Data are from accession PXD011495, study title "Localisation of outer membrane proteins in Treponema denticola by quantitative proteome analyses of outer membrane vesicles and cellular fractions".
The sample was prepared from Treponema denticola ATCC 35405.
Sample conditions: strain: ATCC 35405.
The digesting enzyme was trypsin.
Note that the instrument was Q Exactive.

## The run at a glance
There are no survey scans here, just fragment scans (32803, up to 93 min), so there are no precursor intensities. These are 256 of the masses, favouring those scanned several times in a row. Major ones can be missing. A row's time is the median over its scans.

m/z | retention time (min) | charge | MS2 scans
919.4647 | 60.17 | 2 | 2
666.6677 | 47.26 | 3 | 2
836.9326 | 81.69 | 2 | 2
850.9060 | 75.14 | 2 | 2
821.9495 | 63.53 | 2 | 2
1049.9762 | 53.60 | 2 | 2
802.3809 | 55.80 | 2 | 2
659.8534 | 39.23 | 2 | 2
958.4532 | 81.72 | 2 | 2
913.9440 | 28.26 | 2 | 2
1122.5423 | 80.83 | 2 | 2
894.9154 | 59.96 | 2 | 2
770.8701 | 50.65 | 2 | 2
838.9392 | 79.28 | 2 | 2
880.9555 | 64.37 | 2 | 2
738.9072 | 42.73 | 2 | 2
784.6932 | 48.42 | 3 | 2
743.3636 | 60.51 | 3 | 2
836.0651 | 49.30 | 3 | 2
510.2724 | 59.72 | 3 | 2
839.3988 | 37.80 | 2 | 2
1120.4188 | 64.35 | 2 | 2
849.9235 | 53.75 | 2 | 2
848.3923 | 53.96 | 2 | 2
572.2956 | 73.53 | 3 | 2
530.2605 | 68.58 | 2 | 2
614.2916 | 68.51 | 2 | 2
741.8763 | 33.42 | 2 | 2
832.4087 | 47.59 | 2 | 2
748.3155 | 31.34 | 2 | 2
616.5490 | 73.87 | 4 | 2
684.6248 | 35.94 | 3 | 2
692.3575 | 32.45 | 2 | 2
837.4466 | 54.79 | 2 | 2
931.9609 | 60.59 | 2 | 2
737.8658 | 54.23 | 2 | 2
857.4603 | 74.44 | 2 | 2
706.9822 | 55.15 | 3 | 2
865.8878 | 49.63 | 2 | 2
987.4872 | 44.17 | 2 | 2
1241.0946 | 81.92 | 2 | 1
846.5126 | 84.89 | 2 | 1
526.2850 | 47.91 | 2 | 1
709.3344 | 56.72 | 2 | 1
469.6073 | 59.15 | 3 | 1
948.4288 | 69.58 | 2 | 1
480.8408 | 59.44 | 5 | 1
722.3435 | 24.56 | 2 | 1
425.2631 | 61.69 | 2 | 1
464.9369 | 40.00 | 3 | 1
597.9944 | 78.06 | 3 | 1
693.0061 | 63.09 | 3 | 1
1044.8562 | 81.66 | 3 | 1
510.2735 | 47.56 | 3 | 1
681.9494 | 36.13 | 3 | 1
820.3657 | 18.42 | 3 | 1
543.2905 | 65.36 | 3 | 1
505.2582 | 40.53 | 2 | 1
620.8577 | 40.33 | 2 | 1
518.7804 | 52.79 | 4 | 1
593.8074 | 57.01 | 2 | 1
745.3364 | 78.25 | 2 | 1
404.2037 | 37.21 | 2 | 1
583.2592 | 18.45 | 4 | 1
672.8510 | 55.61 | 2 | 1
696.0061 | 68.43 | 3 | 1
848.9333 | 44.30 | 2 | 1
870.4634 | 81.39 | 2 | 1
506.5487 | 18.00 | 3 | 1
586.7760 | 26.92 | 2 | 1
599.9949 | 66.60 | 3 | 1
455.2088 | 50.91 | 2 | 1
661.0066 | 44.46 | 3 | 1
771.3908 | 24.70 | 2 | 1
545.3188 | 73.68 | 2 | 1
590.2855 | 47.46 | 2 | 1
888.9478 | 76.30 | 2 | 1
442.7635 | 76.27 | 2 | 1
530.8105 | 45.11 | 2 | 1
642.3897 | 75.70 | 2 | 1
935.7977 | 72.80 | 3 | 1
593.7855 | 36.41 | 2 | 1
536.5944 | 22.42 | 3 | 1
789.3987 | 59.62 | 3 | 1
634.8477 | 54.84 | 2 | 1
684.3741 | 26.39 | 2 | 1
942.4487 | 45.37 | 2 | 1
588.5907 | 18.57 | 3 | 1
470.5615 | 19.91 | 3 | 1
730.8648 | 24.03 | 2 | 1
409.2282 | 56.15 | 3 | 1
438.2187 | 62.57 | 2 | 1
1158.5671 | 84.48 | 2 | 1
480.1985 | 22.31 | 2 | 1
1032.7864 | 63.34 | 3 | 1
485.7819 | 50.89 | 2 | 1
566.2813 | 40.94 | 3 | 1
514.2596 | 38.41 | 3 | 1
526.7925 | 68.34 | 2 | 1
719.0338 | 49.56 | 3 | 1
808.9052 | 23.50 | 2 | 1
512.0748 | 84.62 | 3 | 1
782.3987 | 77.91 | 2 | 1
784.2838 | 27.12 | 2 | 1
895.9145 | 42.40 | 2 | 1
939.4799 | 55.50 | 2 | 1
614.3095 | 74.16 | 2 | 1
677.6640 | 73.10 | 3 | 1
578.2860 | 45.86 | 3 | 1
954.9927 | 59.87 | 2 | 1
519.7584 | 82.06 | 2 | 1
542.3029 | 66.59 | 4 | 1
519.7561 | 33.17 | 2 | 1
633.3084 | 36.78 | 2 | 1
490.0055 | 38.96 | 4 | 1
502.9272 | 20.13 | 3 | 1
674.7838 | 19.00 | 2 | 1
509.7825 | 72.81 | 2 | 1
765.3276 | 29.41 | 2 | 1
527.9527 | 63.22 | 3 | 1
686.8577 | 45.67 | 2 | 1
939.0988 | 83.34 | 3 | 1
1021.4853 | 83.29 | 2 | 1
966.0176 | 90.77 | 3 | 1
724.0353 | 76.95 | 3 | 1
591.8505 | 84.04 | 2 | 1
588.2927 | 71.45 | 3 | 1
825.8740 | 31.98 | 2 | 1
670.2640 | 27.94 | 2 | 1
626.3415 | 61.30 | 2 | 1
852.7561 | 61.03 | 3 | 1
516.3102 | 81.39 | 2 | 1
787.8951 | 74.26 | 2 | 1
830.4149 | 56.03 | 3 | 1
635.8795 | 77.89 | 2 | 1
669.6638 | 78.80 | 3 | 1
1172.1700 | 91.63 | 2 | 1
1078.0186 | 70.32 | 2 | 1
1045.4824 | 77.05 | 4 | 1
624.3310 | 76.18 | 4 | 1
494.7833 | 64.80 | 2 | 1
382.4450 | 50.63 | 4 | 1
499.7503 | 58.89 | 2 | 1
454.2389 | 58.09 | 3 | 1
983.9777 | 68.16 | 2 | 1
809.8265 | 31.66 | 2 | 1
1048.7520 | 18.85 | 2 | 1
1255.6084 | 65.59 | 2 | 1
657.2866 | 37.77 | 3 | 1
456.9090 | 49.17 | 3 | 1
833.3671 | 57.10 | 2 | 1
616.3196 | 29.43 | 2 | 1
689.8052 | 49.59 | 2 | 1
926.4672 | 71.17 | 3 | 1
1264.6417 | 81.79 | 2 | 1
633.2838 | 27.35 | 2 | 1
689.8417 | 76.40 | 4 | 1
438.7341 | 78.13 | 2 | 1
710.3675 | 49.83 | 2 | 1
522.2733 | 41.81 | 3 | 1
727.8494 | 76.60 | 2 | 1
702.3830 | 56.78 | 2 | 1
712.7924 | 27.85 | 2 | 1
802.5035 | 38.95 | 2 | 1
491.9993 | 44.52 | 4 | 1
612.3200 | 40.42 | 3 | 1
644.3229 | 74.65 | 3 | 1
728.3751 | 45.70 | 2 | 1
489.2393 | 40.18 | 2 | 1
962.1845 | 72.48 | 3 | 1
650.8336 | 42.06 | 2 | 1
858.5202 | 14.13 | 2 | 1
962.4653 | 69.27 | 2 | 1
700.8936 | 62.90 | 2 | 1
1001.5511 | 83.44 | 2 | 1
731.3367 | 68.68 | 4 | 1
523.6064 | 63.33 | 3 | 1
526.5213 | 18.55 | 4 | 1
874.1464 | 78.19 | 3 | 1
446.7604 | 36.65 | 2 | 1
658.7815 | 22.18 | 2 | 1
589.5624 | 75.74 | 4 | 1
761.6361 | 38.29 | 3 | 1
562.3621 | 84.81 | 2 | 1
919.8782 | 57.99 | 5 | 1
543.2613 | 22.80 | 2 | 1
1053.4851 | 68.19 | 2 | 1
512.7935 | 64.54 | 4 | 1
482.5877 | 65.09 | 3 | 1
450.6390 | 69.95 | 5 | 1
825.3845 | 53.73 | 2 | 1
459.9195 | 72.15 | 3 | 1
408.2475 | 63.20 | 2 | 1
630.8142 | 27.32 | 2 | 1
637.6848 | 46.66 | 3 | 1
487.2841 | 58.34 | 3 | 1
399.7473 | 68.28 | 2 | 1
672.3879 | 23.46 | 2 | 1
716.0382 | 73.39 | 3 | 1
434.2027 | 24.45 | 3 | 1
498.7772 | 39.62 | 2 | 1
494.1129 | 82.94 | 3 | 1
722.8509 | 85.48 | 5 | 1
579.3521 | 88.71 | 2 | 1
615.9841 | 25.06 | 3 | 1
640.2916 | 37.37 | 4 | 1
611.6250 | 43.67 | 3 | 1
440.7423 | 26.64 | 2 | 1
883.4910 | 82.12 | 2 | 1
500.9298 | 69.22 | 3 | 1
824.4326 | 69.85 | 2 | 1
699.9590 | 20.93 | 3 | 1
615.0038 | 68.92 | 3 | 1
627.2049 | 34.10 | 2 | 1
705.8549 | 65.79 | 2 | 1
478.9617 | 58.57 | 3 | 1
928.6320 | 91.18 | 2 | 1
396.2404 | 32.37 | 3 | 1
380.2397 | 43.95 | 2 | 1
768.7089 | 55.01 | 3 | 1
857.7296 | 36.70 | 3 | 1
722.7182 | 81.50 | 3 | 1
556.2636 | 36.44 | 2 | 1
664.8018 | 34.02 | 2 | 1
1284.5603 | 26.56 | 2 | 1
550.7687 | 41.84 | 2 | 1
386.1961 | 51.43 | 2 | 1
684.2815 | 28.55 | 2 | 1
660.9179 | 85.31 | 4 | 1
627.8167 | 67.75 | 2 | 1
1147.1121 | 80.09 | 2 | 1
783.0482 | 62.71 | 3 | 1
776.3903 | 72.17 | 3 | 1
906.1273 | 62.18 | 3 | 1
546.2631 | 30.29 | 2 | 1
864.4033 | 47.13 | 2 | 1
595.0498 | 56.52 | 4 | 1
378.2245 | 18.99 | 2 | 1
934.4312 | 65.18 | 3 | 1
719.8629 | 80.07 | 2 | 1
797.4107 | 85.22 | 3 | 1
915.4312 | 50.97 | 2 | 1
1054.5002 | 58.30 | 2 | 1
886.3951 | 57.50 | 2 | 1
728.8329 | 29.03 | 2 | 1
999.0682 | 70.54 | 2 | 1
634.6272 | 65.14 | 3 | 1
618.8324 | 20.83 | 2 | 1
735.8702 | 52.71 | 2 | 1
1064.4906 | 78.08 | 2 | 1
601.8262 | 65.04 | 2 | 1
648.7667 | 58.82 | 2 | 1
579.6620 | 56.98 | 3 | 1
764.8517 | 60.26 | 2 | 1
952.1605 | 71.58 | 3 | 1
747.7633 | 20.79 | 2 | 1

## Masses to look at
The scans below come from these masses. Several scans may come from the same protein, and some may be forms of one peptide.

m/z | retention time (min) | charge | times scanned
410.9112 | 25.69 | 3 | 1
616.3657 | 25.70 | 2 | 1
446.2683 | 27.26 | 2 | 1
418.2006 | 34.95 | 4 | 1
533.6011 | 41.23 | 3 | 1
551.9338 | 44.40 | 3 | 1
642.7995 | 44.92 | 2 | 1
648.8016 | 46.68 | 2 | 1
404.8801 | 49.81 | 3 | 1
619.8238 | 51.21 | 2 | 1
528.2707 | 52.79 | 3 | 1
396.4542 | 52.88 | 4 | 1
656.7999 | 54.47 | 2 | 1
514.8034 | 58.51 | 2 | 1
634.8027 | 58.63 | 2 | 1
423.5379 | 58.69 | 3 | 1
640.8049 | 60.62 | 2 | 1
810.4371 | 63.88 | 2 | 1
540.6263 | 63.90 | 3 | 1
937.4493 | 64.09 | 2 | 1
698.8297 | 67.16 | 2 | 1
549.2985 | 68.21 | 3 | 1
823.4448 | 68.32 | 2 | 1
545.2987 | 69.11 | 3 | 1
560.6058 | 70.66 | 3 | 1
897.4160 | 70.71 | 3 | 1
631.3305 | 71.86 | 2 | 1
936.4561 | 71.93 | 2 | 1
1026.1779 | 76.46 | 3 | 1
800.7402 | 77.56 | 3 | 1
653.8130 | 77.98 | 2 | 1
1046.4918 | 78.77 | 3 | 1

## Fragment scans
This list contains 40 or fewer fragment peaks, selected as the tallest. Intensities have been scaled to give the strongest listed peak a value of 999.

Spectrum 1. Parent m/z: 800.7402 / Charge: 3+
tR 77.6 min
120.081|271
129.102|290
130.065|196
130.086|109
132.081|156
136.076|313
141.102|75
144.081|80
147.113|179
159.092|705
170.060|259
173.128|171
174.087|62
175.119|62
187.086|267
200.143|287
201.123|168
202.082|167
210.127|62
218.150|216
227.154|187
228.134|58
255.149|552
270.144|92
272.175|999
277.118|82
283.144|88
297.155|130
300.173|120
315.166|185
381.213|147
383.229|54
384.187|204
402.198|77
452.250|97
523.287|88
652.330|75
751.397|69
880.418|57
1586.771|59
Annotated peaks:
m/z 147.11: y1 +K
m/z 218.15: y2 +A
m/z 381.21: y3 +Y
m/z 452.25: y4 +A
m/z 523.29: y5 +A
m/z 652.33: y6 +E
m/z 751.40: y7 +V
m/z 1586.77: y14
m/z 300.17: b2 +WI
m/z 129.10: y1-H2O
m/z 130.09: y1-NH3
m/z 201.12: y2-NH3
m/z 272.18: a2
m/z 174.09: NS-CO internal
m/z 202.08: NS internal
m/z 228.13: IN internal
m/z 277.12: FE internal
m/z 297.16: INS-H2O internal
m/z 315.17: INS internal
m/z 402.20: NSLS internal
m/z 120.08: imm(F)
m/z 136.08: imm(Y)
m/z 159.09: imm(W)
Best candidate: WINSLSIFENTSKEVEAAYAK (90%)
Source protein: Outer membrane hemin-binding protein A (TDE_2056, Q73L10)

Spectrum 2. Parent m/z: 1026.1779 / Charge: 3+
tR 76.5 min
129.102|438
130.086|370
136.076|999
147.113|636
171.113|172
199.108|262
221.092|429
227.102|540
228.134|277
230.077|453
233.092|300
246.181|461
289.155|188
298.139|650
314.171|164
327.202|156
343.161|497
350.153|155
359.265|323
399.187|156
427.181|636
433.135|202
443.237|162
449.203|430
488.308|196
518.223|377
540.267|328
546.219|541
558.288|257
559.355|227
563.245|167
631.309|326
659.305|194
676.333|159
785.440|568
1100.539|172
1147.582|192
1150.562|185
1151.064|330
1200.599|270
Annotated peaks:
m/z 147.11: y1 +K
m/z 246.18: y2 +V
m/z 359.27: y3 +L
m/z 488.31: y4 +E
m/z 785.44: y7 +PEA
m/z 1147.58: y11
m/z 1150.56: y21++
m/z 221.09: b2 +YG
m/z 449.20: b4 +ID
m/z 563.25: b5 +N
m/z 676.33: b6 +L
m/z 129.10: y1-H2O
m/z 130.09: y1-NH3
m/z 546.22: b5-NH3
m/z 659.31: b6-NH3
m/z 1200.60: b12-NH3
m/z 171.11: GI internal
m/z 199.11: PT internal
m/z 227.10: PE internal
m/z 228.13: NL internal
m/z 230.08: DN internal
m/z 298.14: PEA internal
m/z 314.17: AEL internal
m/z 327.20: NLV internal
m/z 343.16: IDN internal
m/z 399.19: TPEA internal
m/z 427.18: PEAE internal
m/z 540.27: PEAEL internal
m/z 136.08: imm(Y)
m/z 1151.06: y21++ isotope
Best candidate: YGIDNLVTGAGRWPTYYSSSTPEAELVK selected as M+2 (90%)
Source protein: Outer membrane hemin-binding protein A (TDE_2056, Q73L10)

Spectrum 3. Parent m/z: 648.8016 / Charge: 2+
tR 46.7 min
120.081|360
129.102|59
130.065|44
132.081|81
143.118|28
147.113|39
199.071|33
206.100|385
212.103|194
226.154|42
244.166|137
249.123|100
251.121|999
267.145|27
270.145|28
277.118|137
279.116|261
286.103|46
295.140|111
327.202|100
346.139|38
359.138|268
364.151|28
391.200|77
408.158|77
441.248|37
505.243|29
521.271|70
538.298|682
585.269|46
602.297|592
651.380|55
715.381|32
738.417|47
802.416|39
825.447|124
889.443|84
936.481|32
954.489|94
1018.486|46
Annotated peaks:
m/z 147.11: y1 +K
m/z 244.17: y2 +P
m/z 391.20: y3 +M(ox)
m/z 505.24: y4 +N
m/z 602.30: y5 +P
m/z 715.38: y6 +I
m/z 802.42: y7 +S
m/z 889.44: y8 +S
m/z 1018.49: y9 +E
m/z 279.12: b2 +MF
m/z 408.16: b3 +E
m/z 129.10: y1-H2O
m/z 226.15: y2-H2O
m/z 327.20: y3-CH4SO
m/z 441.25: y4-CH4SO
m/z 538.30: y5-CH4SO
m/z 585.27: y5-NH3
m/z 651.38: y6-CH4SO
m/z 738.42: y7-CH4SO
m/z 825.45: y8-CH4SO
m/z 954.49: y9-CH4SO
m/z 251.12: a2
m/z 212.10: PN internal
m/z 249.12: FE-CO internal
m/z 277.12: FE internal
m/z 346.14: FES-H2O internal
m/z 359.14: PNM(ox) internal
m/z 364.15: FES internal
m/z 120.08: imm(F)
Best candidate: MFESSIPNM(ox)PK (99%)
Source protein: Outer membrane hemin-binding protein A (TDE_2056, Q73L10)

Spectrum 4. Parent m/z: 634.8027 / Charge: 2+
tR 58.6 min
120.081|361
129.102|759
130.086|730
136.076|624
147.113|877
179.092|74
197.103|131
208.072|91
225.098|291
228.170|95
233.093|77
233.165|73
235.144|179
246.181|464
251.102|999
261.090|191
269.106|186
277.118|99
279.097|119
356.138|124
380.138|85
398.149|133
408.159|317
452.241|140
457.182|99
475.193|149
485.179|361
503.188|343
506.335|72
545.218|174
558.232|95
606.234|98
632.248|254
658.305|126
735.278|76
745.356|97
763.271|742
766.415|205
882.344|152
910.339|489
Annotated peaks:
m/z 147.11: y1 +K
m/z 246.18: y2 +V
m/z 506.34: y4 +FI
m/z 766.42: y6 +ME
m/z 452.24: y7++ +H
m/z 279.10: b2 +DY
m/z 503.19: b4 +SH
m/z 763.27: b6 +ME
m/z 910.34: b7 +F
m/z 129.10: y1-H2O
m/z 130.09: y1-NH3
m/z 228.17: y2-H2O
m/z 485.18: b4-H2O
m/z 251.10: a2
m/z 475.19: a4
m/z 735.28: a6
m/z 882.34: a7
m/z 197.10: SH-CO internal
m/z 225.10: SH internal
m/z 233.09: ME-CO internal
m/z 261.09: ME internal
m/z 269.11: HM internal
m/z 277.12: EF internal
m/z 356.14: SHM internal
m/z 380.14: HME-H2O internal
m/z 398.15: HME internal
m/z 408.16: MEF internal
m/z 545.22: HMEF internal
m/z 120.08: imm(F)
m/z 136.08: imm(Y)
Best candidate: DYSHMEFIVK (99%)
Source protein: Outer membrane hemin-binding protein A (TDE_2056, Q73L10)

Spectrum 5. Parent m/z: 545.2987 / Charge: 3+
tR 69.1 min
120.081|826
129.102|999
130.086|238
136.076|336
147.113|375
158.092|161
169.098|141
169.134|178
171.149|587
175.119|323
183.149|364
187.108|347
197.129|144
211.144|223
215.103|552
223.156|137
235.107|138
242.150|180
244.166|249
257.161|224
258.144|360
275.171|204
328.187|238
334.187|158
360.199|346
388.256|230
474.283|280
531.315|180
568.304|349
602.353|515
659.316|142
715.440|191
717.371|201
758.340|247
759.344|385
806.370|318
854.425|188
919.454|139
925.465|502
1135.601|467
Annotated peaks:
m/z 147.11: y1 +K
m/z 275.17: y2 +Q
m/z 388.26: y3 +L
m/z 531.32: y4 +E(me)
m/z 602.35: y5 +A
m/z 715.44: y6 +I
m/z 806.37: b8
m/z 919.45: b9 +I
m/z 129.10: y1-H2O
m/z 130.09: y1-NH3
m/z 257.16: y2-H2O
m/z 258.14: y2-NH3
m/z 659.32: b7-H2O
m/z 328.19: IAE(me) internal
m/z 120.08: imm(F)
Best candidate: GGDFTKAEIIAE(me)LQK (90%)
Source protein: Outer membrane hemin-binding protein A (TDE_2056, Q73L10)

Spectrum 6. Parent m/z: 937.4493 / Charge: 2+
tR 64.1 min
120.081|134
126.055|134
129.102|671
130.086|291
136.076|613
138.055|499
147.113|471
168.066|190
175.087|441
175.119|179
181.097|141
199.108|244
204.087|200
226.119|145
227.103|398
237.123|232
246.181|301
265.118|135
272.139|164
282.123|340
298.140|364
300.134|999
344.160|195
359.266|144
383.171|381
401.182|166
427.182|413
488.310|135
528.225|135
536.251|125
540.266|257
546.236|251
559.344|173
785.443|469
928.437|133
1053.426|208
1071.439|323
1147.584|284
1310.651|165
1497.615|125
Annotated peaks:
m/z 147.11: y1 +K
m/z 246.18: y2 +V
m/z 359.27: y3 +L
m/z 488.31: y4 +E
m/z 559.34: y5 +A
m/z 785.44: y7 +PE
m/z 1147.58: y11
m/z 1310.65: y12 +Y
m/z 300.13: b2 +W(ox)P
m/z 401.18: b3 +T
m/z 129.10: y1-H2O
m/z 130.09: y1-NH3
m/z 282.12: b2-H2O
m/z 383.17: b3-H2O
m/z 546.24: b4-H2O
m/z 1071.44: b9-H2O
m/z 1497.62: b13-H2O
m/z 175.09: a1
m/z 272.14: a2
m/z 928.44: parent-H2O++
m/z 181.10: PT-H2O internal
m/z 199.11: PT internal
m/z 227.10: PE internal
m/z 237.12: TY-CO internal
m/z 265.12: TY internal
m/z 298.14: PEA internal
m/z 427.18: PEAE internal
m/z 540.27: PEAEL internal
m/z 136.08: imm(Y)
Best candidate: W(ox)PTYYSSSTPEAELVK (70%) / none of these (30%)
Source protein: Outer membrane hemin-binding protein A (TDE_2056, Q73L10), if the peptide is right

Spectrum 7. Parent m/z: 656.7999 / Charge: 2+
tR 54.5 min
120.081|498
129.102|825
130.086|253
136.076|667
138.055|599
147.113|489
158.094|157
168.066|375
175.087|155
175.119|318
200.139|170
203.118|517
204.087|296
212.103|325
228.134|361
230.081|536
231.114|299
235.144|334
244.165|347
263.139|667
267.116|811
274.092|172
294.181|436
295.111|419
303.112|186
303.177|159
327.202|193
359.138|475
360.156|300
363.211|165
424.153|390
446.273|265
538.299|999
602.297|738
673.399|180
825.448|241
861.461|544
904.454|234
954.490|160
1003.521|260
Relative to scan 3, the neutral mass is about 16.00 Da heavier. Recurring here: scan 3's y1, y2 and y5. Shifted by that mass: scan 3's b2 to 295.11, b3 to 424.15.
Annotated peaks:
m/z 147.11: y1 +K
m/z 244.17: y2 +P
m/z 602.30: y5 +PNM(ox)
m/z 295.11: b2 +M(ox)F
m/z 424.15: b3 +E
m/z 129.10: y1-H2O
m/z 130.09: y1-NH3
m/z 327.20: y3-CH4SO
m/z 538.30: y5-CH4SO
m/z 825.45: y8-CH4SO
m/z 954.49: y9-CH4SO
m/z 231.11: b2-CH4SO
m/z 360.16: b3-CH4SO
m/z 267.12: a2
m/z 359.14: PNM(ox) internal
m/z 120.08: imm(F)
Best candidate: M(ox)FESSIPNM(ox)PK (99%)
Source protein: Outer membrane hemin-binding protein A (TDE_2056, Q73L10)

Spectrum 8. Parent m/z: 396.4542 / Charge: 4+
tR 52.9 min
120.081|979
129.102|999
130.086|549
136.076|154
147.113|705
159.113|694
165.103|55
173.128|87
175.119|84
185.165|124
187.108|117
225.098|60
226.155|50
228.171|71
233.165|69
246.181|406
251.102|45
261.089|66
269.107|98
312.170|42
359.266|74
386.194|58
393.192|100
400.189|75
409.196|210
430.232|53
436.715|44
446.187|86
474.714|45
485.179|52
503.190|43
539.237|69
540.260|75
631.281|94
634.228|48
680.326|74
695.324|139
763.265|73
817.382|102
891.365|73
Compared with scan 4, the neutral mass is about 314.20 Da heavier. Recurring here: that scan's y1 and y2. Shifted by that mass: scan 4's b4 to 817.38 (b7 here).
Annotated peaks:
m/z 147.11: y1 +K
m/z 246.18: y2 +V
m/z 359.27: y3 +I
m/z 187.11: b2 +SV
m/z 430.23: b4 +KD
m/z 680.33: b6 +YS
m/z 817.38: b7 +H
m/z 409.20: b7++
m/z 474.71: b8++ +M
m/z 539.24: b9++ +E
m/z 129.10: y1-H2O
m/z 130.09: y1-NH3
m/z 228.17: y2-H2O
m/z 400.19: b7-H2O++
m/z 159.11: a2
m/z 225.10: SH internal
m/z 251.10: YS internal
m/z 261.09: ME internal
m/z 269.11: HM internal
m/z 485.18: SHME internal
m/z 503.19: DYSH internal
m/z 120.08: imm(F)
m/z 136.08: imm(Y)
Best candidate: SVKDYSHMEFIVK (99%)
Source protein: Outer membrane hemin-binding protein A (TDE_2056, Q73L10)

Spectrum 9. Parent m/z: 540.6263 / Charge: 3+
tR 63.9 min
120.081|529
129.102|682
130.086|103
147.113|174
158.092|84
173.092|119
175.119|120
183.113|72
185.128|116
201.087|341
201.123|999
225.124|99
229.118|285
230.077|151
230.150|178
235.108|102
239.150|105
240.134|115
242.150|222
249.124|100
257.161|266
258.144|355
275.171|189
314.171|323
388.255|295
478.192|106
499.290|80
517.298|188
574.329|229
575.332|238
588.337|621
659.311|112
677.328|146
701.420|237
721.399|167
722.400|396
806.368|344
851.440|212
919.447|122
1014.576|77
Against scan 5, the neutral mass is about 14.02 Da lighter. The peaks in common include scan 5's b8, b9, y1, y2 and y3. Shifted by that mass: scan 5's y4 to 517.30, y5 to 588.34, y6 to 701.42.
Annotated peaks:
m/z 147.11: y1 +K
m/z 275.17: y2 +Q
m/z 388.26: y3 +L
m/z 517.30: y4 +E
m/z 588.34: y5 +A
m/z 701.42: y6 +I
m/z 1014.58: y9 +AEI
m/z 230.08: b3 +GGD
m/z 478.19: b5 +FT
m/z 677.33: b7 +KA
m/z 806.37: b8 +E
m/z 919.45: b9 +I
m/z 129.10: y1-H2O
m/z 130.09: y1-NH3
m/z 257.16: y2-H2O
m/z 258.14: y2-NH3
m/z 499.29: y4-H2O
m/z 659.31: b7-H2O
m/z 173.09: AE-CO internal
m/z 185.13: IA internal
m/z 201.09: AE internal
m/z 230.15: TK internal
m/z 242.15: LQ internal
m/z 249.12: FT internal
m/z 314.17: AEI internal
m/z 120.08: imm(F)
Best candidate: GGDFTKAEIIAELQK (99%)
Source protein: Outer membrane hemin-binding protein A (TDE_2056, Q73L10)

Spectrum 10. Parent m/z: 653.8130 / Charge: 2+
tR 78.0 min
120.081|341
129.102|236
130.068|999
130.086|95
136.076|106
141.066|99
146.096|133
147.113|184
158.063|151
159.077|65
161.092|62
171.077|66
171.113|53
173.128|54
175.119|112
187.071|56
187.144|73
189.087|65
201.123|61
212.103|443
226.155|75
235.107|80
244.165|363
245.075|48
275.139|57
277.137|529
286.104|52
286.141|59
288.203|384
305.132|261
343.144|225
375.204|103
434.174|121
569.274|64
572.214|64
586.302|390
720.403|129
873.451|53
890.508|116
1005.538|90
Annotated peaks:
m/z 147.11: y1 +K
m/z 244.17: y2 +P
m/z 375.20: y3 +M
m/z 586.30: y5 +PN
m/z 873.45: y8 +SSI
m/z 158.06: b1 +(+26)-M
m/z 305.13: b2 +F
m/z 434.17: b3 +E
m/z 129.10: y1-H2O
m/z 130.09: y1-NH3
m/z 226.16: y2-H2O
m/z 569.27: y5-NH3
m/z 130.07: a1
m/z 277.14: a2
m/z 173.13: SI-CO internal
m/z 201.12: SI internal
m/z 212.10: PN internal
m/z 343.14: PNM internal
m/z 120.08: imm(F)
Best candidate: (+26)-MFESSIPNMPK (90%)
Source protein: Outer membrane hemin-binding protein A (TDE_2056, Q73L10)

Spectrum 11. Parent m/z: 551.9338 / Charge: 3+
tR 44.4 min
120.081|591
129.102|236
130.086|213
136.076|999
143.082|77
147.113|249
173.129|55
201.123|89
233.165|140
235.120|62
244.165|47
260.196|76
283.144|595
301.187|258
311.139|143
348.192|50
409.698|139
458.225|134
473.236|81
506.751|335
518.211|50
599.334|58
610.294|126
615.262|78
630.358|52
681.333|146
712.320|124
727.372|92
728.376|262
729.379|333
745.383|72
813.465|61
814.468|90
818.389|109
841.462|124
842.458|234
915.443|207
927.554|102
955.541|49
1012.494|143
Annotated peaks:
m/z 147.11: y1 +K
m/z 244.17: y2 +P
m/z 301.19: y3 +G
m/z 473.24: y5 +GD
m/z 610.29: y6 +H
m/z 681.33: y7 +A
m/z 818.39: y8 +H
m/z 409.70: y8++
m/z 915.44: y9 +P
m/z 458.23: y9++
m/z 1012.49: y10 +P
m/z 506.75: y10++
m/z 311.14: b2 +YF
m/z 129.10: y1-H2O
m/z 130.09: y1-NH3
m/z 283.14: a2
m/z 173.13: IS-CO internal
m/z 201.12: IS internal
m/z 235.12: PH internal
m/z 348.19: FIS internal
m/z 615.26: PHAHGD internal
m/z 120.08: imm(F)
m/z 136.08: imm(Y)
Best candidate: YFISMPPHAHGDGPK (99%)
Source protein: Outer membrane hemin-binding protein A (TDE_2056, Q73L10)

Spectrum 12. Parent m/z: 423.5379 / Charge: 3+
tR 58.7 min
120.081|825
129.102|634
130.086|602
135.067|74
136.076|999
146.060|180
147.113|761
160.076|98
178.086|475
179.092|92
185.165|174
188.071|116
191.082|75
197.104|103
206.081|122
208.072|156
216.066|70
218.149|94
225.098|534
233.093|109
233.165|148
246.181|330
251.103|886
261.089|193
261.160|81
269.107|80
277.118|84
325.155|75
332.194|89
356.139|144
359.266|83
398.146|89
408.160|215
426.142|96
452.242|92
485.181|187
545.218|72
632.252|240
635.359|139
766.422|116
The same neutral mass as scan 4, at another charge and at about the same time. Shared peaks include that scan's y1, y2, y6 and y7++.
Annotated peaks:
m/z 147.11: y1 +K
m/z 246.18: y2 +V
m/z 359.27: y3 +I
m/z 766.42: y6 +MEF
m/z 452.24: y7++ +H
m/z 129.10: y1-H2O
m/z 130.09: y1-NH3
m/z 261.09: b2-H2O
m/z 485.18: b4-H2O
m/z 251.10: a2
m/z 197.10: SH-CO internal
m/z 225.10: SH internal
m/z 233.17: FI-CO internal
m/z 261.16: FI internal
m/z 269.11: HM internal
m/z 277.12: EF internal
m/z 356.14: SHM internal
m/z 408.16: MEF internal
m/z 545.22: HMEF internal
m/z 120.08: imm(F)
m/z 136.08: imm(Y)
Best candidate: DYSHMEFIVK (99%)
Source protein: Outer membrane hemin-binding protein A (TDE_2056, Q73L10)

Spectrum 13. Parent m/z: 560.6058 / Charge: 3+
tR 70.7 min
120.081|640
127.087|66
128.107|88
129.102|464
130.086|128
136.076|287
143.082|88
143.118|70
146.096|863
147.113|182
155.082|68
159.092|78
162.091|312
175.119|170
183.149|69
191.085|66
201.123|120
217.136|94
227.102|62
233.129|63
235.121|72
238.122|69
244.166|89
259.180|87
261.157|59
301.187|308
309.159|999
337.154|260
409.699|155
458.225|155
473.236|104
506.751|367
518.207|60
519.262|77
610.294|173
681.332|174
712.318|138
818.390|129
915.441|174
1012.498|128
Relative to scan 11, the neutral mass is about 26.02 Da heavier. The peaks in common include scan 11's y6, y7, y8, y8++, y9, y9++, y10 and y10++. Shifted by that mass: that scan's b2 to 337.15.
Annotated peaks:
m/z 147.11: y1 +K
m/z 244.17: y2 +P
m/z 301.19: y3 +G
m/z 473.24: y5 +GD
m/z 610.29: y6 +H
m/z 681.33: y7 +A
m/z 818.39: y8 +H
m/z 409.70: y8++
m/z 915.44: y9 +P
m/z 458.23: y9++
m/z 1012.50: y10 +P
m/z 506.75: y10++
m/z 337.15: b2 +(+26)-YF
m/z 129.10: y1-H2O
m/z 130.09: y1-NH3
m/z 519.26: b4-H2O
m/z 162.09: a1
m/z 309.16: a2
m/z 127.09: GP-CO internal
m/z 155.08: GP internal
m/z 201.12: IS internal
m/z 235.12: PH internal
m/z 120.08: imm(F)
m/z 136.08: imm(Y)
Best candidate: (+26)-YFISMPPHAHGDGPK (85%) / none of these (15%)
Source protein: Outer membrane hemin-binding protein A (TDE_2056, Q73L10)

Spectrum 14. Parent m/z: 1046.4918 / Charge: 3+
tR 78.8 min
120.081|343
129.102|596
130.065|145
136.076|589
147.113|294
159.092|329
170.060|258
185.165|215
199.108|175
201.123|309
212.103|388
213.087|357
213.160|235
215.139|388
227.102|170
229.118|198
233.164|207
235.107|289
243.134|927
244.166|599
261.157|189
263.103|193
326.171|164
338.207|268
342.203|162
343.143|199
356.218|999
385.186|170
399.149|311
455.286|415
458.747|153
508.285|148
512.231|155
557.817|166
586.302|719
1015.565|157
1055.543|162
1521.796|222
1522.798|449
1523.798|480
Annotated peaks:
m/z 147.11: y1 +K
m/z 244.17: y2 +P
m/z 586.30: y5 +PNM
m/z 385.19: b3 +WPT
m/z 129.10: y1-H2O
m/z 342.20: ELV internal
m/z 343.14: PNM internal
m/z 120.08: imm(F)
m/z 136.08: imm(Y)
m/z 159.09: imm(W)
Best candidate: WPTYYSSSTPEAELVKM(ox)FESSIPNMPK selected as M+2 (60%) / none of these (40%)
Source protein: Outer membrane hemin-binding protein A (TDE_2056, Q73L10), if the peptide is right

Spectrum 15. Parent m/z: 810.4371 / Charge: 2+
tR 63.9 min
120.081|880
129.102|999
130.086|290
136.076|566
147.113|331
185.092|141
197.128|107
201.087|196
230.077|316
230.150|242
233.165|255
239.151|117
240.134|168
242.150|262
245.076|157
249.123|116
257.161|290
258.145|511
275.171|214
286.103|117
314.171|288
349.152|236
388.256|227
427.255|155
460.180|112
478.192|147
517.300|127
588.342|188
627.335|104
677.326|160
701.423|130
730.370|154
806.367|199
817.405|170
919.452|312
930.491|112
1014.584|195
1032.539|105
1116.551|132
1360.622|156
The same neutral mass as scan 9, at another charge and at about the same time. The peaks in common include scan 9's b8, b9, y1, y2, y3, y4, y6 and y9.
Annotated peaks:
m/z 147.11: y1 +K
m/z 275.17: y2 +Q
m/z 388.26: y3 +L
m/z 517.30: y4 +E
m/z 701.42: y6 +IA
m/z 1014.58: y9 +AEI
m/z 230.08: b3 +GGD
m/z 478.19: b5 +FT
m/z 677.33: b7 +KA
m/z 806.37: b8 +E
m/z 919.45: b9 +I
m/z 1032.54: b10 +I
m/z 129.10: y1-H2O
m/z 130.09: y1-NH3
m/z 257.16: y2-H2O
m/z 258.15: y2-NH3
m/z 460.18: b5-H2O
m/z 201.09: AE internal
m/z 230.15: TK internal
m/z 242.15: LQ internal
m/z 249.12: FT internal
m/z 314.17: AEI internal
m/z 427.26: AEII internal
m/z 120.08: imm(F)
Best candidate: GGDFTKAEIIAELQK (99%)
Source protein: Outer membrane hemin-binding protein A (TDE_2056, Q73L10)
Likely interfering peptide: FIDEGELSPEEISR [z=2] - y6 730.37, y7 817.41, y8 930.49, y10 1116.55, y12 1360.62

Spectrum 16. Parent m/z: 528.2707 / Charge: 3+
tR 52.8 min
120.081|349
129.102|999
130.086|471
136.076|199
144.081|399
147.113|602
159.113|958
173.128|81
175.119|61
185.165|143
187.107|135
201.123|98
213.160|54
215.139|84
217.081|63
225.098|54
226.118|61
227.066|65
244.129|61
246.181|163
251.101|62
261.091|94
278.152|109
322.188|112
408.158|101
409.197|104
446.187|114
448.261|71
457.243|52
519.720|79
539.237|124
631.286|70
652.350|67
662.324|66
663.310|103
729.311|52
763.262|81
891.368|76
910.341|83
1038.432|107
The same neutral mass as scan 8, at another charge and at about the same time. Shared peaks include scan 8's b2, b7++, b9++, y1 and y2.
Annotated peaks:
m/z 147.11: y1 +K
m/z 246.18: y2 +V
m/z 187.11: b2 +SV
m/z 409.20: b7++
m/z 539.24: b9++ +ME
m/z 129.10: y1-H2O
m/z 130.09: y1-NH3
m/z 159.11: a2
m/z 185.17: IV-CO internal
m/z 213.16: IV internal
m/z 225.10: SH internal
m/z 244.13: KD internal
m/z 251.10: YS internal
m/z 261.09: ME internal
m/z 408.16: MEF internal
m/z 120.08: imm(F)
m/z 136.08: imm(Y)
Best candidate: SVKDYSHMEFIVK (90%)
Source protein: Outer membrane hemin-binding protein A (TDE_2056, Q73L10)

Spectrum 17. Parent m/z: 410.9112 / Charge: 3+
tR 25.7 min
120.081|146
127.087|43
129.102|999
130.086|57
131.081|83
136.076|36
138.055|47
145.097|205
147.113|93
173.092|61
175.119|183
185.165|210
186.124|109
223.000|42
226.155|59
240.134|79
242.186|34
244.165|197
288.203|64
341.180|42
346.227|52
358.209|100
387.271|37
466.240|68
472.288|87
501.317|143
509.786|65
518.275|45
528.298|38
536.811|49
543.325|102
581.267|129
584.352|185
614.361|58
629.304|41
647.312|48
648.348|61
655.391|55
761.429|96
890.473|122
Annotated peaks:
m/z 147.11: y1 +K
m/z 244.17: y2 +P
m/z 358.21: y3 +N
m/z 543.33: y5 +GK
m/z 614.36: y6 +A
m/z 761.43: y7 +F
m/z 890.47: y8 +E
m/z 509.79: y9++ +K
m/z 129.10: y1-H2O
m/z 130.09: y1-NH3
m/z 226.16: y2-H2O
m/z 341.18: y3-NH3
m/z 185.17: a2
m/z 120.08: imm(F)
Best candidate: VIKEFAGKNPK (99%)
Source protein: Outer membrane hemin-binding protein A (TDE_2056, Q73L10)

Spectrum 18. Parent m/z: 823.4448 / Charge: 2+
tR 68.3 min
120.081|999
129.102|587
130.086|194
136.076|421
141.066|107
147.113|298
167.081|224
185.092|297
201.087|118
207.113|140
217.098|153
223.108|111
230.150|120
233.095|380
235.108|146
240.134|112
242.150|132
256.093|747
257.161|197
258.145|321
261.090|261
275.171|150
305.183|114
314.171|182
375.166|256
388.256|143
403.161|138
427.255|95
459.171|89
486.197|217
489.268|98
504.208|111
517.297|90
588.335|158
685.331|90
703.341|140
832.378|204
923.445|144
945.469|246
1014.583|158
Relative to scan 15, this peptide measures about 26.02 Da heavier. Recurring here: scan 15's y1, y2, y3, y4 and y9. Moved by the same mass: scan 15's b3 to 256.09, b5 to 504.21, b7 to 703.34, b8 to 832.38, b9 to 945.47.
Annotated peaks:
m/z 147.11: y1 +K
m/z 275.17: y2 +Q
m/z 388.26: y3 +L
m/z 517.30: y4 +E
m/z 588.34: y5 +A
m/z 1014.58: y9
m/z 141.07: b2 +(+26)-GG
m/z 256.09: b3 +D
m/z 403.16: b4 +F
m/z 504.21: b5 +T
m/z 703.34: b7 +KA
m/z 832.38: b8 +E
m/z 945.47: b9 +I
m/z 129.10: y1-H2O
m/z 130.09: y1-NH3
m/z 257.16: y2-H2O
m/z 258.15: y2-NH3
m/z 486.20: b5-H2O
m/z 685.33: b7-H2O
m/z 375.17: a4
m/z 201.09: AE internal
m/z 230.15: TK internal
m/z 242.15: LQ internal
m/z 314.17: AEI internal
m/z 427.26: AEII internal
m/z 120.08: imm(F)
Best candidate: (+26)-GGDFTKAEIIAELQK (90%)
Source protein: Outer membrane hemin-binding protein A (TDE_2056, Q73L10)

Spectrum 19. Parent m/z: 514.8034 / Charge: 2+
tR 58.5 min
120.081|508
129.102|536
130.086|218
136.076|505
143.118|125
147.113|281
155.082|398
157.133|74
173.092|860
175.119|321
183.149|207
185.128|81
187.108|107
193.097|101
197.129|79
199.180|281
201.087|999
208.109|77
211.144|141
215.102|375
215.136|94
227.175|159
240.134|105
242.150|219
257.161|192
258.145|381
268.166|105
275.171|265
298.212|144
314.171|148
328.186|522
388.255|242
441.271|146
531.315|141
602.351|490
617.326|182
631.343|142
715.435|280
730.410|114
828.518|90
Compared with scan 5, the neutral mass is about 605.28 Da lighter. Recurring here: that scan's y1, y2, y3, y4, y5 and y6. Shifted by that mass: that scan's b8 to 201.09 (b2 here), b9 to 314.17 (b3 here).
Annotated peaks:
m/z 147.11: y1 +K
m/z 275.17: y2 +Q
m/z 388.26: y3 +L
m/z 531.32: y4 +E(me)
m/z 602.35: y5 +A
m/z 715.44: y6 +I
m/z 828.52: y7 +I
m/z 201.09: b2 +AE
m/z 314.17: b3 +I
m/z 129.10: y1-H2O
m/z 130.09: y1-NH3
m/z 257.16: y2-H2O
m/z 258.15: y2-NH3
m/z 173.09: a2
m/z 157.13: IA-CO internal
m/z 185.13: IA internal
m/z 187.11: AE(me)-CO internal
m/z 199.18: II-CO internal
m/z 215.10: AE(me) internal
m/z 227.18: II internal
m/z 242.15: LQ internal
m/z 298.21: IIA internal
m/z 328.19: IAE(me) internal
m/z 441.27: IIAE(me) internal
Best candidate: AEIIAE(me)LQK (90%)
Source protein: Outer membrane hemin-binding protein A (TDE_2056, Q73L10)

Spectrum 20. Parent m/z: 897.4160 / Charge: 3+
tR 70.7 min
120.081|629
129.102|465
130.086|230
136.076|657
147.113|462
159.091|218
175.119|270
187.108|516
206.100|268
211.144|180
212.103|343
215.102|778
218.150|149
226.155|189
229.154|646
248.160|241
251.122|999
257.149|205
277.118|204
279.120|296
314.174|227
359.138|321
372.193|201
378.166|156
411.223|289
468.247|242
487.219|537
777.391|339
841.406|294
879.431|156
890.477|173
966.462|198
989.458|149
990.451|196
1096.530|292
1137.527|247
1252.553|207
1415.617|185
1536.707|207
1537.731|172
Annotated peaks:
m/z 147.11: y1 +K
m/z 218.15: y2 +A
m/z 468.25: y4 +SY
m/z 841.41: y7 +PFE
m/z 1096.53: y10 +PAS
m/z 279.12: b2 +MF
m/z 129.10: y1-H2O
m/z 130.09: y1-NH3
m/z 989.46: y17-H2O++
m/z 251.12: a2
m/z 359.14: PNM(ox) internal
m/z 120.08: imm(F)
m/z 136.08: imm(Y)
m/z 159.09: imm(W)
Best candidate: MFESSIPNM(ox)PKW(ox)NPASPFESYAK (25%) / none of these (75%)
Source protein: Outer membrane hemin-binding protein A (TDE_2056, Q73L10), if the peptide is right

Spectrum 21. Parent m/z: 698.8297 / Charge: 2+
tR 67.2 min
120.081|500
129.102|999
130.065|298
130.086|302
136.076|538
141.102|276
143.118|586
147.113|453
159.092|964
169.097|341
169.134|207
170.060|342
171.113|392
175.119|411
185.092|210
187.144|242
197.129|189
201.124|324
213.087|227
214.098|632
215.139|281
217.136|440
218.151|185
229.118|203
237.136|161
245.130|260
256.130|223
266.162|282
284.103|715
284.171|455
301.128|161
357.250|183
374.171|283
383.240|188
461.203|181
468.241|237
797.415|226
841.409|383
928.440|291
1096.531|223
Annotated peaks:
m/z 147.11: y1 +K
m/z 218.15: y2 +A
m/z 468.24: y4 +SY
m/z 841.41: y7 +PFE
m/z 928.44: y8 +S
m/z 1096.53: y10 +PA
m/z 301.13: b2 +WN
m/z 129.10: y1-H2O
m/z 130.09: y1-NH3
m/z 201.12: y2-NH3
m/z 284.10: b2-NH3
m/z 256.13: PAS internal
m/z 374.17: PFE internal
m/z 461.20: SPFE internal
m/z 120.08: imm(F)
m/z 136.08: imm(Y)
m/z 159.09: imm(W)
Best candidate: WNPASPFESYAK (99%)
Source protein: Outer membrane hemin-binding protein A (TDE_2056, Q73L10)

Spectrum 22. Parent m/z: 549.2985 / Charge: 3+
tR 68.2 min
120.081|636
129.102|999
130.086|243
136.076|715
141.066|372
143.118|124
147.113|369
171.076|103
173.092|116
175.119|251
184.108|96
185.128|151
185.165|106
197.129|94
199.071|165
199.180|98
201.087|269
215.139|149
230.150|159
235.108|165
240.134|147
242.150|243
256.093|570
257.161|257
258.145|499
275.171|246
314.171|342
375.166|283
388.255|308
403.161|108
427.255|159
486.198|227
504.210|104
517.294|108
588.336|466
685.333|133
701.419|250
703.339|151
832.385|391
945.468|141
Same neutral mass as scan 18, at another charge and at about the same time. Shared peaks include that scan's b7, b8, b9, y1, y2, y3, y4 and y5.
Annotated peaks:
m/z 147.11: y1 +K
m/z 275.17: y2 +Q
m/z 388.26: y3 +L
m/z 517.29: y4 +E
m/z 588.34: y5 +A
m/z 701.42: y6 +I
m/z 141.07: b2 +(+26)-GG
m/z 256.09: b3 +D
m/z 403.16: b4 +F
m/z 504.21: b5 +T
m/z 703.34: b7 +KA
m/z 832.39: b8 +E
m/z 945.47: b9 +I
m/z 129.10: y1-H2O
m/z 130.09: y1-NH3
m/z 257.16: y2-H2O
m/z 258.15: y2-NH3
m/z 486.20: b5-H2O
m/z 685.33: b7-H2O
m/z 375.17: a4
m/z 173.09: AE-CO internal
m/z 185.13: IA internal
m/z 201.09: AE internal
m/z 230.15: TK internal
m/z 242.15: LQ internal
m/z 314.17: AEI internal
m/z 427.26: AEII internal
m/z 120.08: imm(F)
Best candidate: (+26)-GGDFTKAEIIAELQK (90%)
Source protein: Outer membrane hemin-binding protein A (TDE_2056, Q73L10)

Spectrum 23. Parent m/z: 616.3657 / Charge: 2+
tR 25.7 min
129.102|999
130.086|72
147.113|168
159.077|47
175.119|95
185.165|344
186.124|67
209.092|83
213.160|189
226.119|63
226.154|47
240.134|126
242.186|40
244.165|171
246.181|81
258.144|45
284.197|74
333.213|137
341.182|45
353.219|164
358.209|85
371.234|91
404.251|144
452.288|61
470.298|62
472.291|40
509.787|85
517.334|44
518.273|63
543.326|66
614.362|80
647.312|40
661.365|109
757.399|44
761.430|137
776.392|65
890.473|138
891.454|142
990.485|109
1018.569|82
Annotated peaks:
m/z 147.11: y1 +K
m/z 244.17: y2 +P
m/z 358.21: y3 +N
m/z 543.33: y5 +GK
m/z 614.36: y6 +A
m/z 761.43: y7 +F
m/z 890.47: y8 +E
m/z 1018.57: y9 +K
m/z 509.79: y9++
m/z 213.16: b2 +VI
m/z 470.30: b4 +KE
m/z 129.10: y1-H2O
m/z 130.09: y1-NH3
m/z 226.15: y2-H2O
m/z 341.18: y3-NH3
m/z 452.29: b4-H2O
m/z 185.17: a2
Best candidate: VIKEFAGKNPK selected as M+1 (99%)
Source protein: Outer membrane hemin-binding protein A (TDE_2056, Q73L10)

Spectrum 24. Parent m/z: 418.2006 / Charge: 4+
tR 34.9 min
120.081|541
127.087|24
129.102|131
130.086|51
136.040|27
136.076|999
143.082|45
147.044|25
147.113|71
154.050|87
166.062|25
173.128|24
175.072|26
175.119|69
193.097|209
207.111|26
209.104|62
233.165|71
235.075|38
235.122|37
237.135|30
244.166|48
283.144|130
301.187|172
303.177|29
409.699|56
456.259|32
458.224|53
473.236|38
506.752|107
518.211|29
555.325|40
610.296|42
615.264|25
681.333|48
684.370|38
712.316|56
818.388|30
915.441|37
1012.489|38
Relative to scan 11, this peptide measures about 15.99 Da heavier. The peaks in common include scan 11's y6, y7, y8, y8++, y9, y9++, y10 and y10++.
Annotated peaks:
m/z 147.11: y1 +K
m/z 244.17: y2 +P
m/z 301.19: y3 +G
m/z 473.24: y5 +GD
m/z 610.30: y6 +H
m/z 681.33: y7 +A
m/z 818.39: y8 +H
m/z 409.70: y8++
m/z 915.44: y9 +P
m/z 458.22: y9++
m/z 1012.49: y10 +P
m/z 506.75: y10++
m/z 129.10: y1-H2O
m/z 130.09: y1-NH3
m/z 283.14: a2
m/z 209.10: HA internal
m/z 235.08: SM(ox) internal
m/z 615.26: PHAHGD internal
m/z 120.08: imm(F)
m/z 136.08: imm(Y)
Best candidate: YFISM(ox)PPHAHGDGPK (99%)
Source protein: Outer membrane hemin-binding protein A (TDE_2056, Q73L10)

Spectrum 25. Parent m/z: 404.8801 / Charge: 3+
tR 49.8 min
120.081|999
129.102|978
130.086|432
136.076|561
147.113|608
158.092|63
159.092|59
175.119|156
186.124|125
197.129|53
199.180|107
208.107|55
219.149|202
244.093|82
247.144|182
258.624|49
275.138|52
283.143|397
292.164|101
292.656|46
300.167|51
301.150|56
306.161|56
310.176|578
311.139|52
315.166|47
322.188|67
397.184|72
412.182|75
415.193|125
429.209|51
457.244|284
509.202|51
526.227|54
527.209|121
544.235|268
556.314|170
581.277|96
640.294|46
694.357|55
Annotated peaks:
m/z 147.11: y1 +K
m/z 310.18: y2 +Y
m/z 457.24: y3 +F
m/z 556.31: y4 +V
m/z 301.15: b3 +DGK
m/z 415.19: b4 +N
m/z 544.24: b5 +E
m/z 129.10: y1-H2O
m/z 130.09: y1-NH3
m/z 292.16: y2-H2O
m/z 283.14: b3-H2O
m/z 397.18: b4-H2O
m/z 526.23: b5-H2O
m/z 527.21: b5-NH3
m/z 640.29: b6-NH3
m/z 186.12: GK internal
m/z 219.15: VF-CO internal
m/z 244.09: NE internal
m/z 247.14: VF internal
m/z 300.17: GKN internal
m/z 311.14: FY internal
m/z 429.21: GKNE internal
m/z 120.08: imm(F)
m/z 136.08: imm(Y)
Best candidate: DGKNELVFYK (99%)
Source protein: Outer membrane hemin-binding protein A (TDE_2056, Q73L10)

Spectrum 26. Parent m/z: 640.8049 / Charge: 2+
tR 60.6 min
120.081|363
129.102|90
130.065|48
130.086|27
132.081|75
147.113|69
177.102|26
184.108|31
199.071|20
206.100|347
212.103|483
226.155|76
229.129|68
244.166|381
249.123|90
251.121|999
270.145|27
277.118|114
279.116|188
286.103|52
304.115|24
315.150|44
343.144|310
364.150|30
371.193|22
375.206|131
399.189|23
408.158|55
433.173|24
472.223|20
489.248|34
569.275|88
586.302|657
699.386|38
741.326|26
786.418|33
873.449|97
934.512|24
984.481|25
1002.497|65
Against scan 3, this peptide measures about 15.99 Da lighter. Recurring here: that scan's b2, b3, y1 and y2. Shifted by that mass: that scan's y3 to 375.21, y4 to 489.25, y5 to 586.30, y6 to 699.39, y7 to 786.42.
Annotated peaks:
m/z 147.11: y1 +K
m/z 244.17: y2 +P
m/z 375.21: y3 +M
m/z 489.25: y4 +N
m/z 586.30: y5 +P
m/z 699.39: y6 +I
m/z 786.42: y7 +S
m/z 873.45: y8 +S
m/z 1002.50: y9 +E
m/z 279.12: b2 +MF
m/z 408.16: b3 +E
m/z 129.10: y1-H2O
m/z 130.09: y1-NH3
m/z 226.16: y2-H2O
m/z 472.22: y4-NH3
m/z 569.28: y5-NH3
m/z 984.48: y9-H2O
m/z 251.12: a2
m/z 184.11: PN-CO internal
m/z 212.10: PN internal
m/z 249.12: FE-CO internal
m/z 277.12: FE internal
m/z 286.10: ESS-H2O internal
m/z 304.12: ESS internal
m/z 343.14: PNM internal
m/z 364.15: FES internal
m/z 120.08: imm(F)
Best candidate: MFESSIPNMPK (99%)
Source protein: Outer membrane hemin-binding protein A (TDE_2056, Q73L10)

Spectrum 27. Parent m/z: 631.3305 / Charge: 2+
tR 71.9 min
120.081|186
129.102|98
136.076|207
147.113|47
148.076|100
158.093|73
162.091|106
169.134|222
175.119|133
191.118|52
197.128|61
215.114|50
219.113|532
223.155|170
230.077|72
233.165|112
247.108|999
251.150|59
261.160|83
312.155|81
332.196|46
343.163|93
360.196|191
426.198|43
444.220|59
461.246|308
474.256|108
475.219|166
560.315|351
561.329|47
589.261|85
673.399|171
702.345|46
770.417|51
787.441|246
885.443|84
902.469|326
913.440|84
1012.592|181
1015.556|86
Annotated peaks:
m/z 175.12: y1 +R
m/z 461.25: y5
m/z 560.32: y6 +V
m/z 673.40: y7 +L
m/z 787.44: y8 +N
m/z 1015.56: y10 +ID
m/z 247.11: b2 +(+26)-YG
m/z 475.22: b4 +ID
m/z 589.26: b5 +N
m/z 702.35: b6 +L
m/z 902.47: b8 +VT
m/z 158.09: y1-NH3
m/z 215.11: y2-NH3
m/z 444.22: y5-NH3
m/z 770.42: y8-NH3
m/z 885.44: b8-NH3
m/z 162.09: a1
m/z 219.11: a2
m/z 332.20: a3
m/z 230.08: DN internal
m/z 343.16: IDN internal
m/z 136.08: imm(Y)
Best candidate: (+26)-YGIDNLVTGAGR (90%)
Source protein: Outer membrane hemin-binding protein A (TDE_2056, Q73L10)

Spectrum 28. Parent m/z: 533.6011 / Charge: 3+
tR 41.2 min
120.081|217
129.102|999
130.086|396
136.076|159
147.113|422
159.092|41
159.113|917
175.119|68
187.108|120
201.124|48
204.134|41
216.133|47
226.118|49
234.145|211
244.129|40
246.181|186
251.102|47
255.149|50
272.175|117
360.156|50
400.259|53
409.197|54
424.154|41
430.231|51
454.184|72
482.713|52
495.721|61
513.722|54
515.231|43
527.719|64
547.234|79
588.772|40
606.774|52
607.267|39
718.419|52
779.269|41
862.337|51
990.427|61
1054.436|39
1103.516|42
Relative to scan 16, the neutral mass is about 15.99 Da heavier. Recurring here: that scan's b2, b7++, y1 and y2. Moved by the same mass, divided by the ion's charge: that scan's b9++ to 547.23.
Annotated peaks:
m/z 147.11: y1 +K
m/z 246.18: y2 +V
m/z 187.11: b2 +SV
m/z 430.23: b4 +KD
m/z 409.20: b7++ +YSH
m/z 482.71: b8++ +M(ox)
m/z 547.23: b9++ +E
m/z 129.10: y1-H2O
m/z 130.09: y1-NH3
m/z 159.11: a2
m/z 216.13: KD-CO internal
m/z 244.13: KD internal
m/z 251.10: YS internal
m/z 424.15: M(ox)EF internal
m/z 120.08: imm(F)
m/z 136.08: imm(Y)
Best candidate: SVKDYSHM(ox)EFIVK (99%)
Source protein: Outer membrane hemin-binding protein A (TDE_2056, Q73L10)

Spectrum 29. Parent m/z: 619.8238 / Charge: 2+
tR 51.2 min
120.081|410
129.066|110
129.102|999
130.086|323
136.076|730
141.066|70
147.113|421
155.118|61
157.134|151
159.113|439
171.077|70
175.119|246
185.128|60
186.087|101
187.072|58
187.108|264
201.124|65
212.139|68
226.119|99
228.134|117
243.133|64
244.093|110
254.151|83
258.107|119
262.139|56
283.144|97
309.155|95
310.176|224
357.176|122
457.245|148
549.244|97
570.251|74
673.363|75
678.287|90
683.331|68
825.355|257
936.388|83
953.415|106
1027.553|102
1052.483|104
Against scan 25, this peptide measures about 26.01 Da heavier. Shared peaks include scan 25's y1, y2 and y3. Shifted by that mass: that scan's b5 to 570.25.
Annotated peaks:
m/z 147.11: y1 +K
m/z 310.18: y2 +Y
m/z 457.25: y3 +F
m/z 570.25: b5
m/z 683.33: b6 +L
m/z 129.10: y1-H2O
m/z 130.09: y1-NH3
m/z 309.16: b3-H2O
m/z 171.08: a2
m/z 357.18: NEL internal
m/z 120.08: imm(F)
m/z 136.08: imm(Y)
Best candidate: (+26)-DGKNELVFYK (65%) / none of these (35%)
Source protein: Outer membrane hemin-binding protein A (TDE_2056, Q73L10), if the peptide is right

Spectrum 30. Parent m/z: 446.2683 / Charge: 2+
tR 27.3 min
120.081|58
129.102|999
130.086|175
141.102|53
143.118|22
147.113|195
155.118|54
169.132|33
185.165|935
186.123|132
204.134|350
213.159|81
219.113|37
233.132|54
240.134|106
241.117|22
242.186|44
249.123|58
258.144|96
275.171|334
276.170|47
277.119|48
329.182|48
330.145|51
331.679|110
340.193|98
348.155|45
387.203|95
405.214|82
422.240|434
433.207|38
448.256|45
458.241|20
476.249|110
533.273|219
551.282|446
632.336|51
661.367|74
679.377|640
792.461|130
Relative to scan 17, this peptide measures about 339.19 Da lighter. Shared peaks include scan 17's y1. Shifted by that mass, divided by the ion's charge: that scan's y5 to 204.13 (y2 here), y6 to 275.17 (y3 here), y7 to 422.24 (y4 here), y8 to 551.28 (y5 here), y9++ to 340.19 (y6++ here).
Annotated peaks:
m/z 147.11: y1 +K
m/z 204.13: y2 +G
m/z 275.17: y3 +A
m/z 422.24: y4 +F
m/z 551.28: y5 +E
m/z 679.38: y6 +K
m/z 340.19: y6++
m/z 792.46: y7 +I
m/z 213.16: b2 +VI
m/z 129.10: y1-H2O
m/z 130.09: y1-NH3
m/z 186.12: y2-H2O
m/z 258.14: y3-NH3
m/z 405.21: y4-NH3
m/z 533.27: y5-H2O
m/z 661.37: y6-H2O
m/z 331.68: y6-NH3++
m/z 185.17: a2
m/z 219.11: FA internal
m/z 242.19: IK internal
m/z 249.12: EF-CO internal
m/z 277.12: EF internal
m/z 330.15: EFA-H2O internal
m/z 348.16: EFA internal
m/z 476.25: KEFA internal
m/z 120.08: imm(F)
Best candidate: VIKEFAGK (99%)
Source protein: Outer membrane hemin-binding protein A (TDE_2056, Q73L10)

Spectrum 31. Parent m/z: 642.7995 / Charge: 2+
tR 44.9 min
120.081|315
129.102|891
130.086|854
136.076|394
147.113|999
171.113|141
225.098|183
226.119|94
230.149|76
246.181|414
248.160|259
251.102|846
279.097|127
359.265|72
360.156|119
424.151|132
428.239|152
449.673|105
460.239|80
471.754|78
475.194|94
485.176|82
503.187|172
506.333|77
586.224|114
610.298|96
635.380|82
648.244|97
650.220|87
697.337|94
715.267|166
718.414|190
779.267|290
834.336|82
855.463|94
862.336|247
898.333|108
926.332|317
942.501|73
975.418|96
Against scan 12, this peptide measures about 15.99 Da heavier. Shared peaks include that scan's y1, y2 and y3. Shifted by that mass, divided by the ion's charge: that scan's y7++ to 460.24.
Annotated peaks:
m/z 147.11: y1 +K
m/z 246.18: y2 +V
m/z 359.27: y3 +I
m/z 506.33: y4 +F
m/z 635.38: y5 +E
m/z 460.24: y7++ +HM(ox)
m/z 279.10: b2 +DY
m/z 503.19: b4 +SH
m/z 650.22: b5 +M(ox)
m/z 779.27: b6 +E
m/z 926.33: b7 +F
m/z 129.10: y1-H2O
m/z 130.09: y1-NH3
m/z 718.41: y6-CH4SO
m/z 428.24: y7-CH4SO++
m/z 942.50: y8-CH4SO
m/z 485.18: b4-H2O
m/z 586.22: b5-CH4SO
m/z 715.27: b6-CH4SO
m/z 862.34: b7-CH4SO
m/z 975.42: b8-CH4SO
m/z 251.10: a2
m/z 475.19: a4
m/z 898.33: a7
m/z 225.10: SH internal
m/z 424.15: M(ox)EF internal
m/z 120.08: imm(F)
m/z 136.08: imm(Y)
Best candidate: DYSHM(ox)EFIVK (99%)
Source protein: Outer membrane hemin-binding protein A (TDE_2056, Q73L10)

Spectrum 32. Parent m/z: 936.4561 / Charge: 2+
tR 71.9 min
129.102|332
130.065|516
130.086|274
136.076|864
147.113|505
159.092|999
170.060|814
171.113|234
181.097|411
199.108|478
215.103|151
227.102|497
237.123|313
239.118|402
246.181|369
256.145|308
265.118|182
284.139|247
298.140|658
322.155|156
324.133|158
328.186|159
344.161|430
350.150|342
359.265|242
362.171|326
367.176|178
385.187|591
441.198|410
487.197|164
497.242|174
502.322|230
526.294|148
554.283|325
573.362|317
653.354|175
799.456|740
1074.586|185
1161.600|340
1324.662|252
Annotated peaks:
m/z 147.11: y1 +K
m/z 246.18: y2 +V
m/z 359.27: y3 +L
m/z 502.32: y4 +E(me)
m/z 573.36: y5 +A
m/z 799.46: y7 +PE
m/z 1161.60: y11
m/z 1324.66: y12 +Y
m/z 284.14: b2 +WP
m/z 385.19: b3 +T
m/z 129.10: y1-H2O
m/z 130.09: y1-NH3
m/z 367.18: b3-H2O
m/z 256.15: a2
m/z 171.11: PT-CO internal
m/z 181.10: PT-H2O internal
m/z 199.11: PT internal
m/z 215.10: AE(me) internal
m/z 227.10: PE internal
m/z 237.12: TY-CO internal
m/z 265.12: TY internal
m/z 298.14: PEA internal
m/z 328.19: AE(me)L internal
m/z 344.16: PTY-H2O internal
m/z 362.17: PTY internal
m/z 441.20: PEAE(me) internal
m/z 554.28: PEAE(me)L internal
m/z 653.35: PEAE(me)LV internal
m/z 136.08: imm(Y)
m/z 159.09: imm(W)
Best candidate: WPTYYSSSTPEAE(me)LVK (90%)
Source protein: Outer membrane hemin-binding protein A (TDE_2056, Q73L10)

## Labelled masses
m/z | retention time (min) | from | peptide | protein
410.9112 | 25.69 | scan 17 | VIKEFAGKNPK | Outer membrane hemin-binding protein A (Q73L10)
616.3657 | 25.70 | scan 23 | VIKEFAGKNPK selected as M+1 | Outer membrane hemin-binding protein A (Q73L10)
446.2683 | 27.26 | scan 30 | VIKEFAGK | Outer membrane hemin-binding protein A (Q73L10)
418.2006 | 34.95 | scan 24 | YFISM(ox)PPHAHGDGPK | Outer membrane hemin-binding protein A (Q73L10)
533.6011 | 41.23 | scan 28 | SVKDYSHM(ox)EFIVK | Outer membrane hemin-binding protein A (Q73L10)
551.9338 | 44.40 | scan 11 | YFISMPPHAHGDGPK | Outer membrane hemin-binding protein A (Q73L10)
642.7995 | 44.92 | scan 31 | DYSHM(ox)EFIVK | Outer membrane hemin-binding protein A (Q73L10)
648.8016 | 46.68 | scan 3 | MFESSIPNM(ox)PK | Outer membrane hemin-binding protein A (Q73L10)
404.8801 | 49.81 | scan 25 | DGKNELVFYK | Outer membrane hemin-binding protein A (Q73L10)
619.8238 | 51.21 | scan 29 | (+26)-DGKNELVFYK (uncertain) | Outer membrane hemin-binding protein A (Q73L10), if the peptide is right
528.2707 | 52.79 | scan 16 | SVKDYSHMEFIVK | Outer membrane hemin-binding protein A (Q73L10)
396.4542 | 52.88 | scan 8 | SVKDYSHMEFIVK | Outer membrane hemin-binding protein A (Q73L10)
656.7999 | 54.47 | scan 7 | M(ox)FESSIPNM(ox)PK | Outer membrane hemin-binding protein A (Q73L10)
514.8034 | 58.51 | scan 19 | AEIIAE(me)LQK | Outer membrane hemin-binding protein A (Q73L10)
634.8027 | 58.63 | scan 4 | DYSHMEFIVK | Outer membrane hemin-binding protein A (Q73L10)
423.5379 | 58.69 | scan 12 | DYSHMEFIVK | Outer membrane hemin-binding protein A (Q73L10)
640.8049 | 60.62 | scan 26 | MFESSIPNMPK | Outer membrane hemin-binding protein A (Q73L10)
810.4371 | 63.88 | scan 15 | GGDFTKAEIIAELQK | Outer membrane hemin-binding protein A (Q73L10)
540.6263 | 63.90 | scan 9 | GGDFTKAEIIAELQK | Outer membrane hemin-binding protein A (Q73L10)
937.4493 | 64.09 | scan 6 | W(ox)PTYYSSSTPEAELVK (uncertain) | Outer membrane hemin-binding protein A (Q73L10), if the peptide is right
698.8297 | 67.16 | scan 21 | WNPASPFESYAK | Outer membrane hemin-binding protein A (Q73L10)
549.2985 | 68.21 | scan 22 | (+26)-GGDFTKAEIIAELQK | Outer membrane hemin-binding protein A (Q73L10)
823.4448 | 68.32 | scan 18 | (+26)-GGDFTKAEIIAELQK | Outer membrane hemin-binding protein A (Q73L10)
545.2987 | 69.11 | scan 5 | GGDFTKAEIIAE(me)LQK | Outer membrane hemin-binding protein A (Q73L10)
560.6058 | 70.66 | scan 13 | (+26)-YFISMPPHAHGDGPK | Outer membrane hemin-binding protein A (Q73L10)
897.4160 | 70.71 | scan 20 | MFESSIPNM(ox)PKW(ox)NPASPFESYAK (only a guess) | Outer membrane hemin-binding protein A (Q73L10), if the peptide is right
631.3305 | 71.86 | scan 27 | (+26)-YGIDNLVTGAGR | Outer membrane hemin-binding protein A (Q73L10)
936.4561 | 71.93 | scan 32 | WPTYYSSSTPEAE(me)LVK | Outer membrane hemin-binding protein A (Q73L10)
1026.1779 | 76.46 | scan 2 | YGIDNLVTGAGRWPTYYSSSTPEAELVK selected as M+2 | Outer membrane hemin-binding protein A (Q73L10)
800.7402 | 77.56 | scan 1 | WINSLSIFENTSKEVEAAYAK | Outer membrane hemin-binding protein A (Q73L10)
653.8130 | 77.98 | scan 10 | (+26)-MFESSIPNMPK | Outer membrane hemin-binding protein A (Q73L10)
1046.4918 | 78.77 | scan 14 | WPTYYSSSTPEAELVKM(ox)FESSIPNMPK selected as M+2 (uncertain) | Outer membrane hemin-binding protein A (Q73L10), if the peptide is right

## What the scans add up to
- Scans 1, 2, 3, 4, 5, 7, 8, 9, 10, 11, 12, 13, 15, 16, 17, 18, 19, 21, 22, 23, 24, 25, 26, 27, 28, 30, 31 and 32: 14 peptides of Outer membrane hemin-binding protein A (TDE_2056, Q73L10). These scans cover residues 153-167, 176-226, 230-276 and 280-302 of its 403 residues. Scans 6, 14, 20 and 29 may belong here too.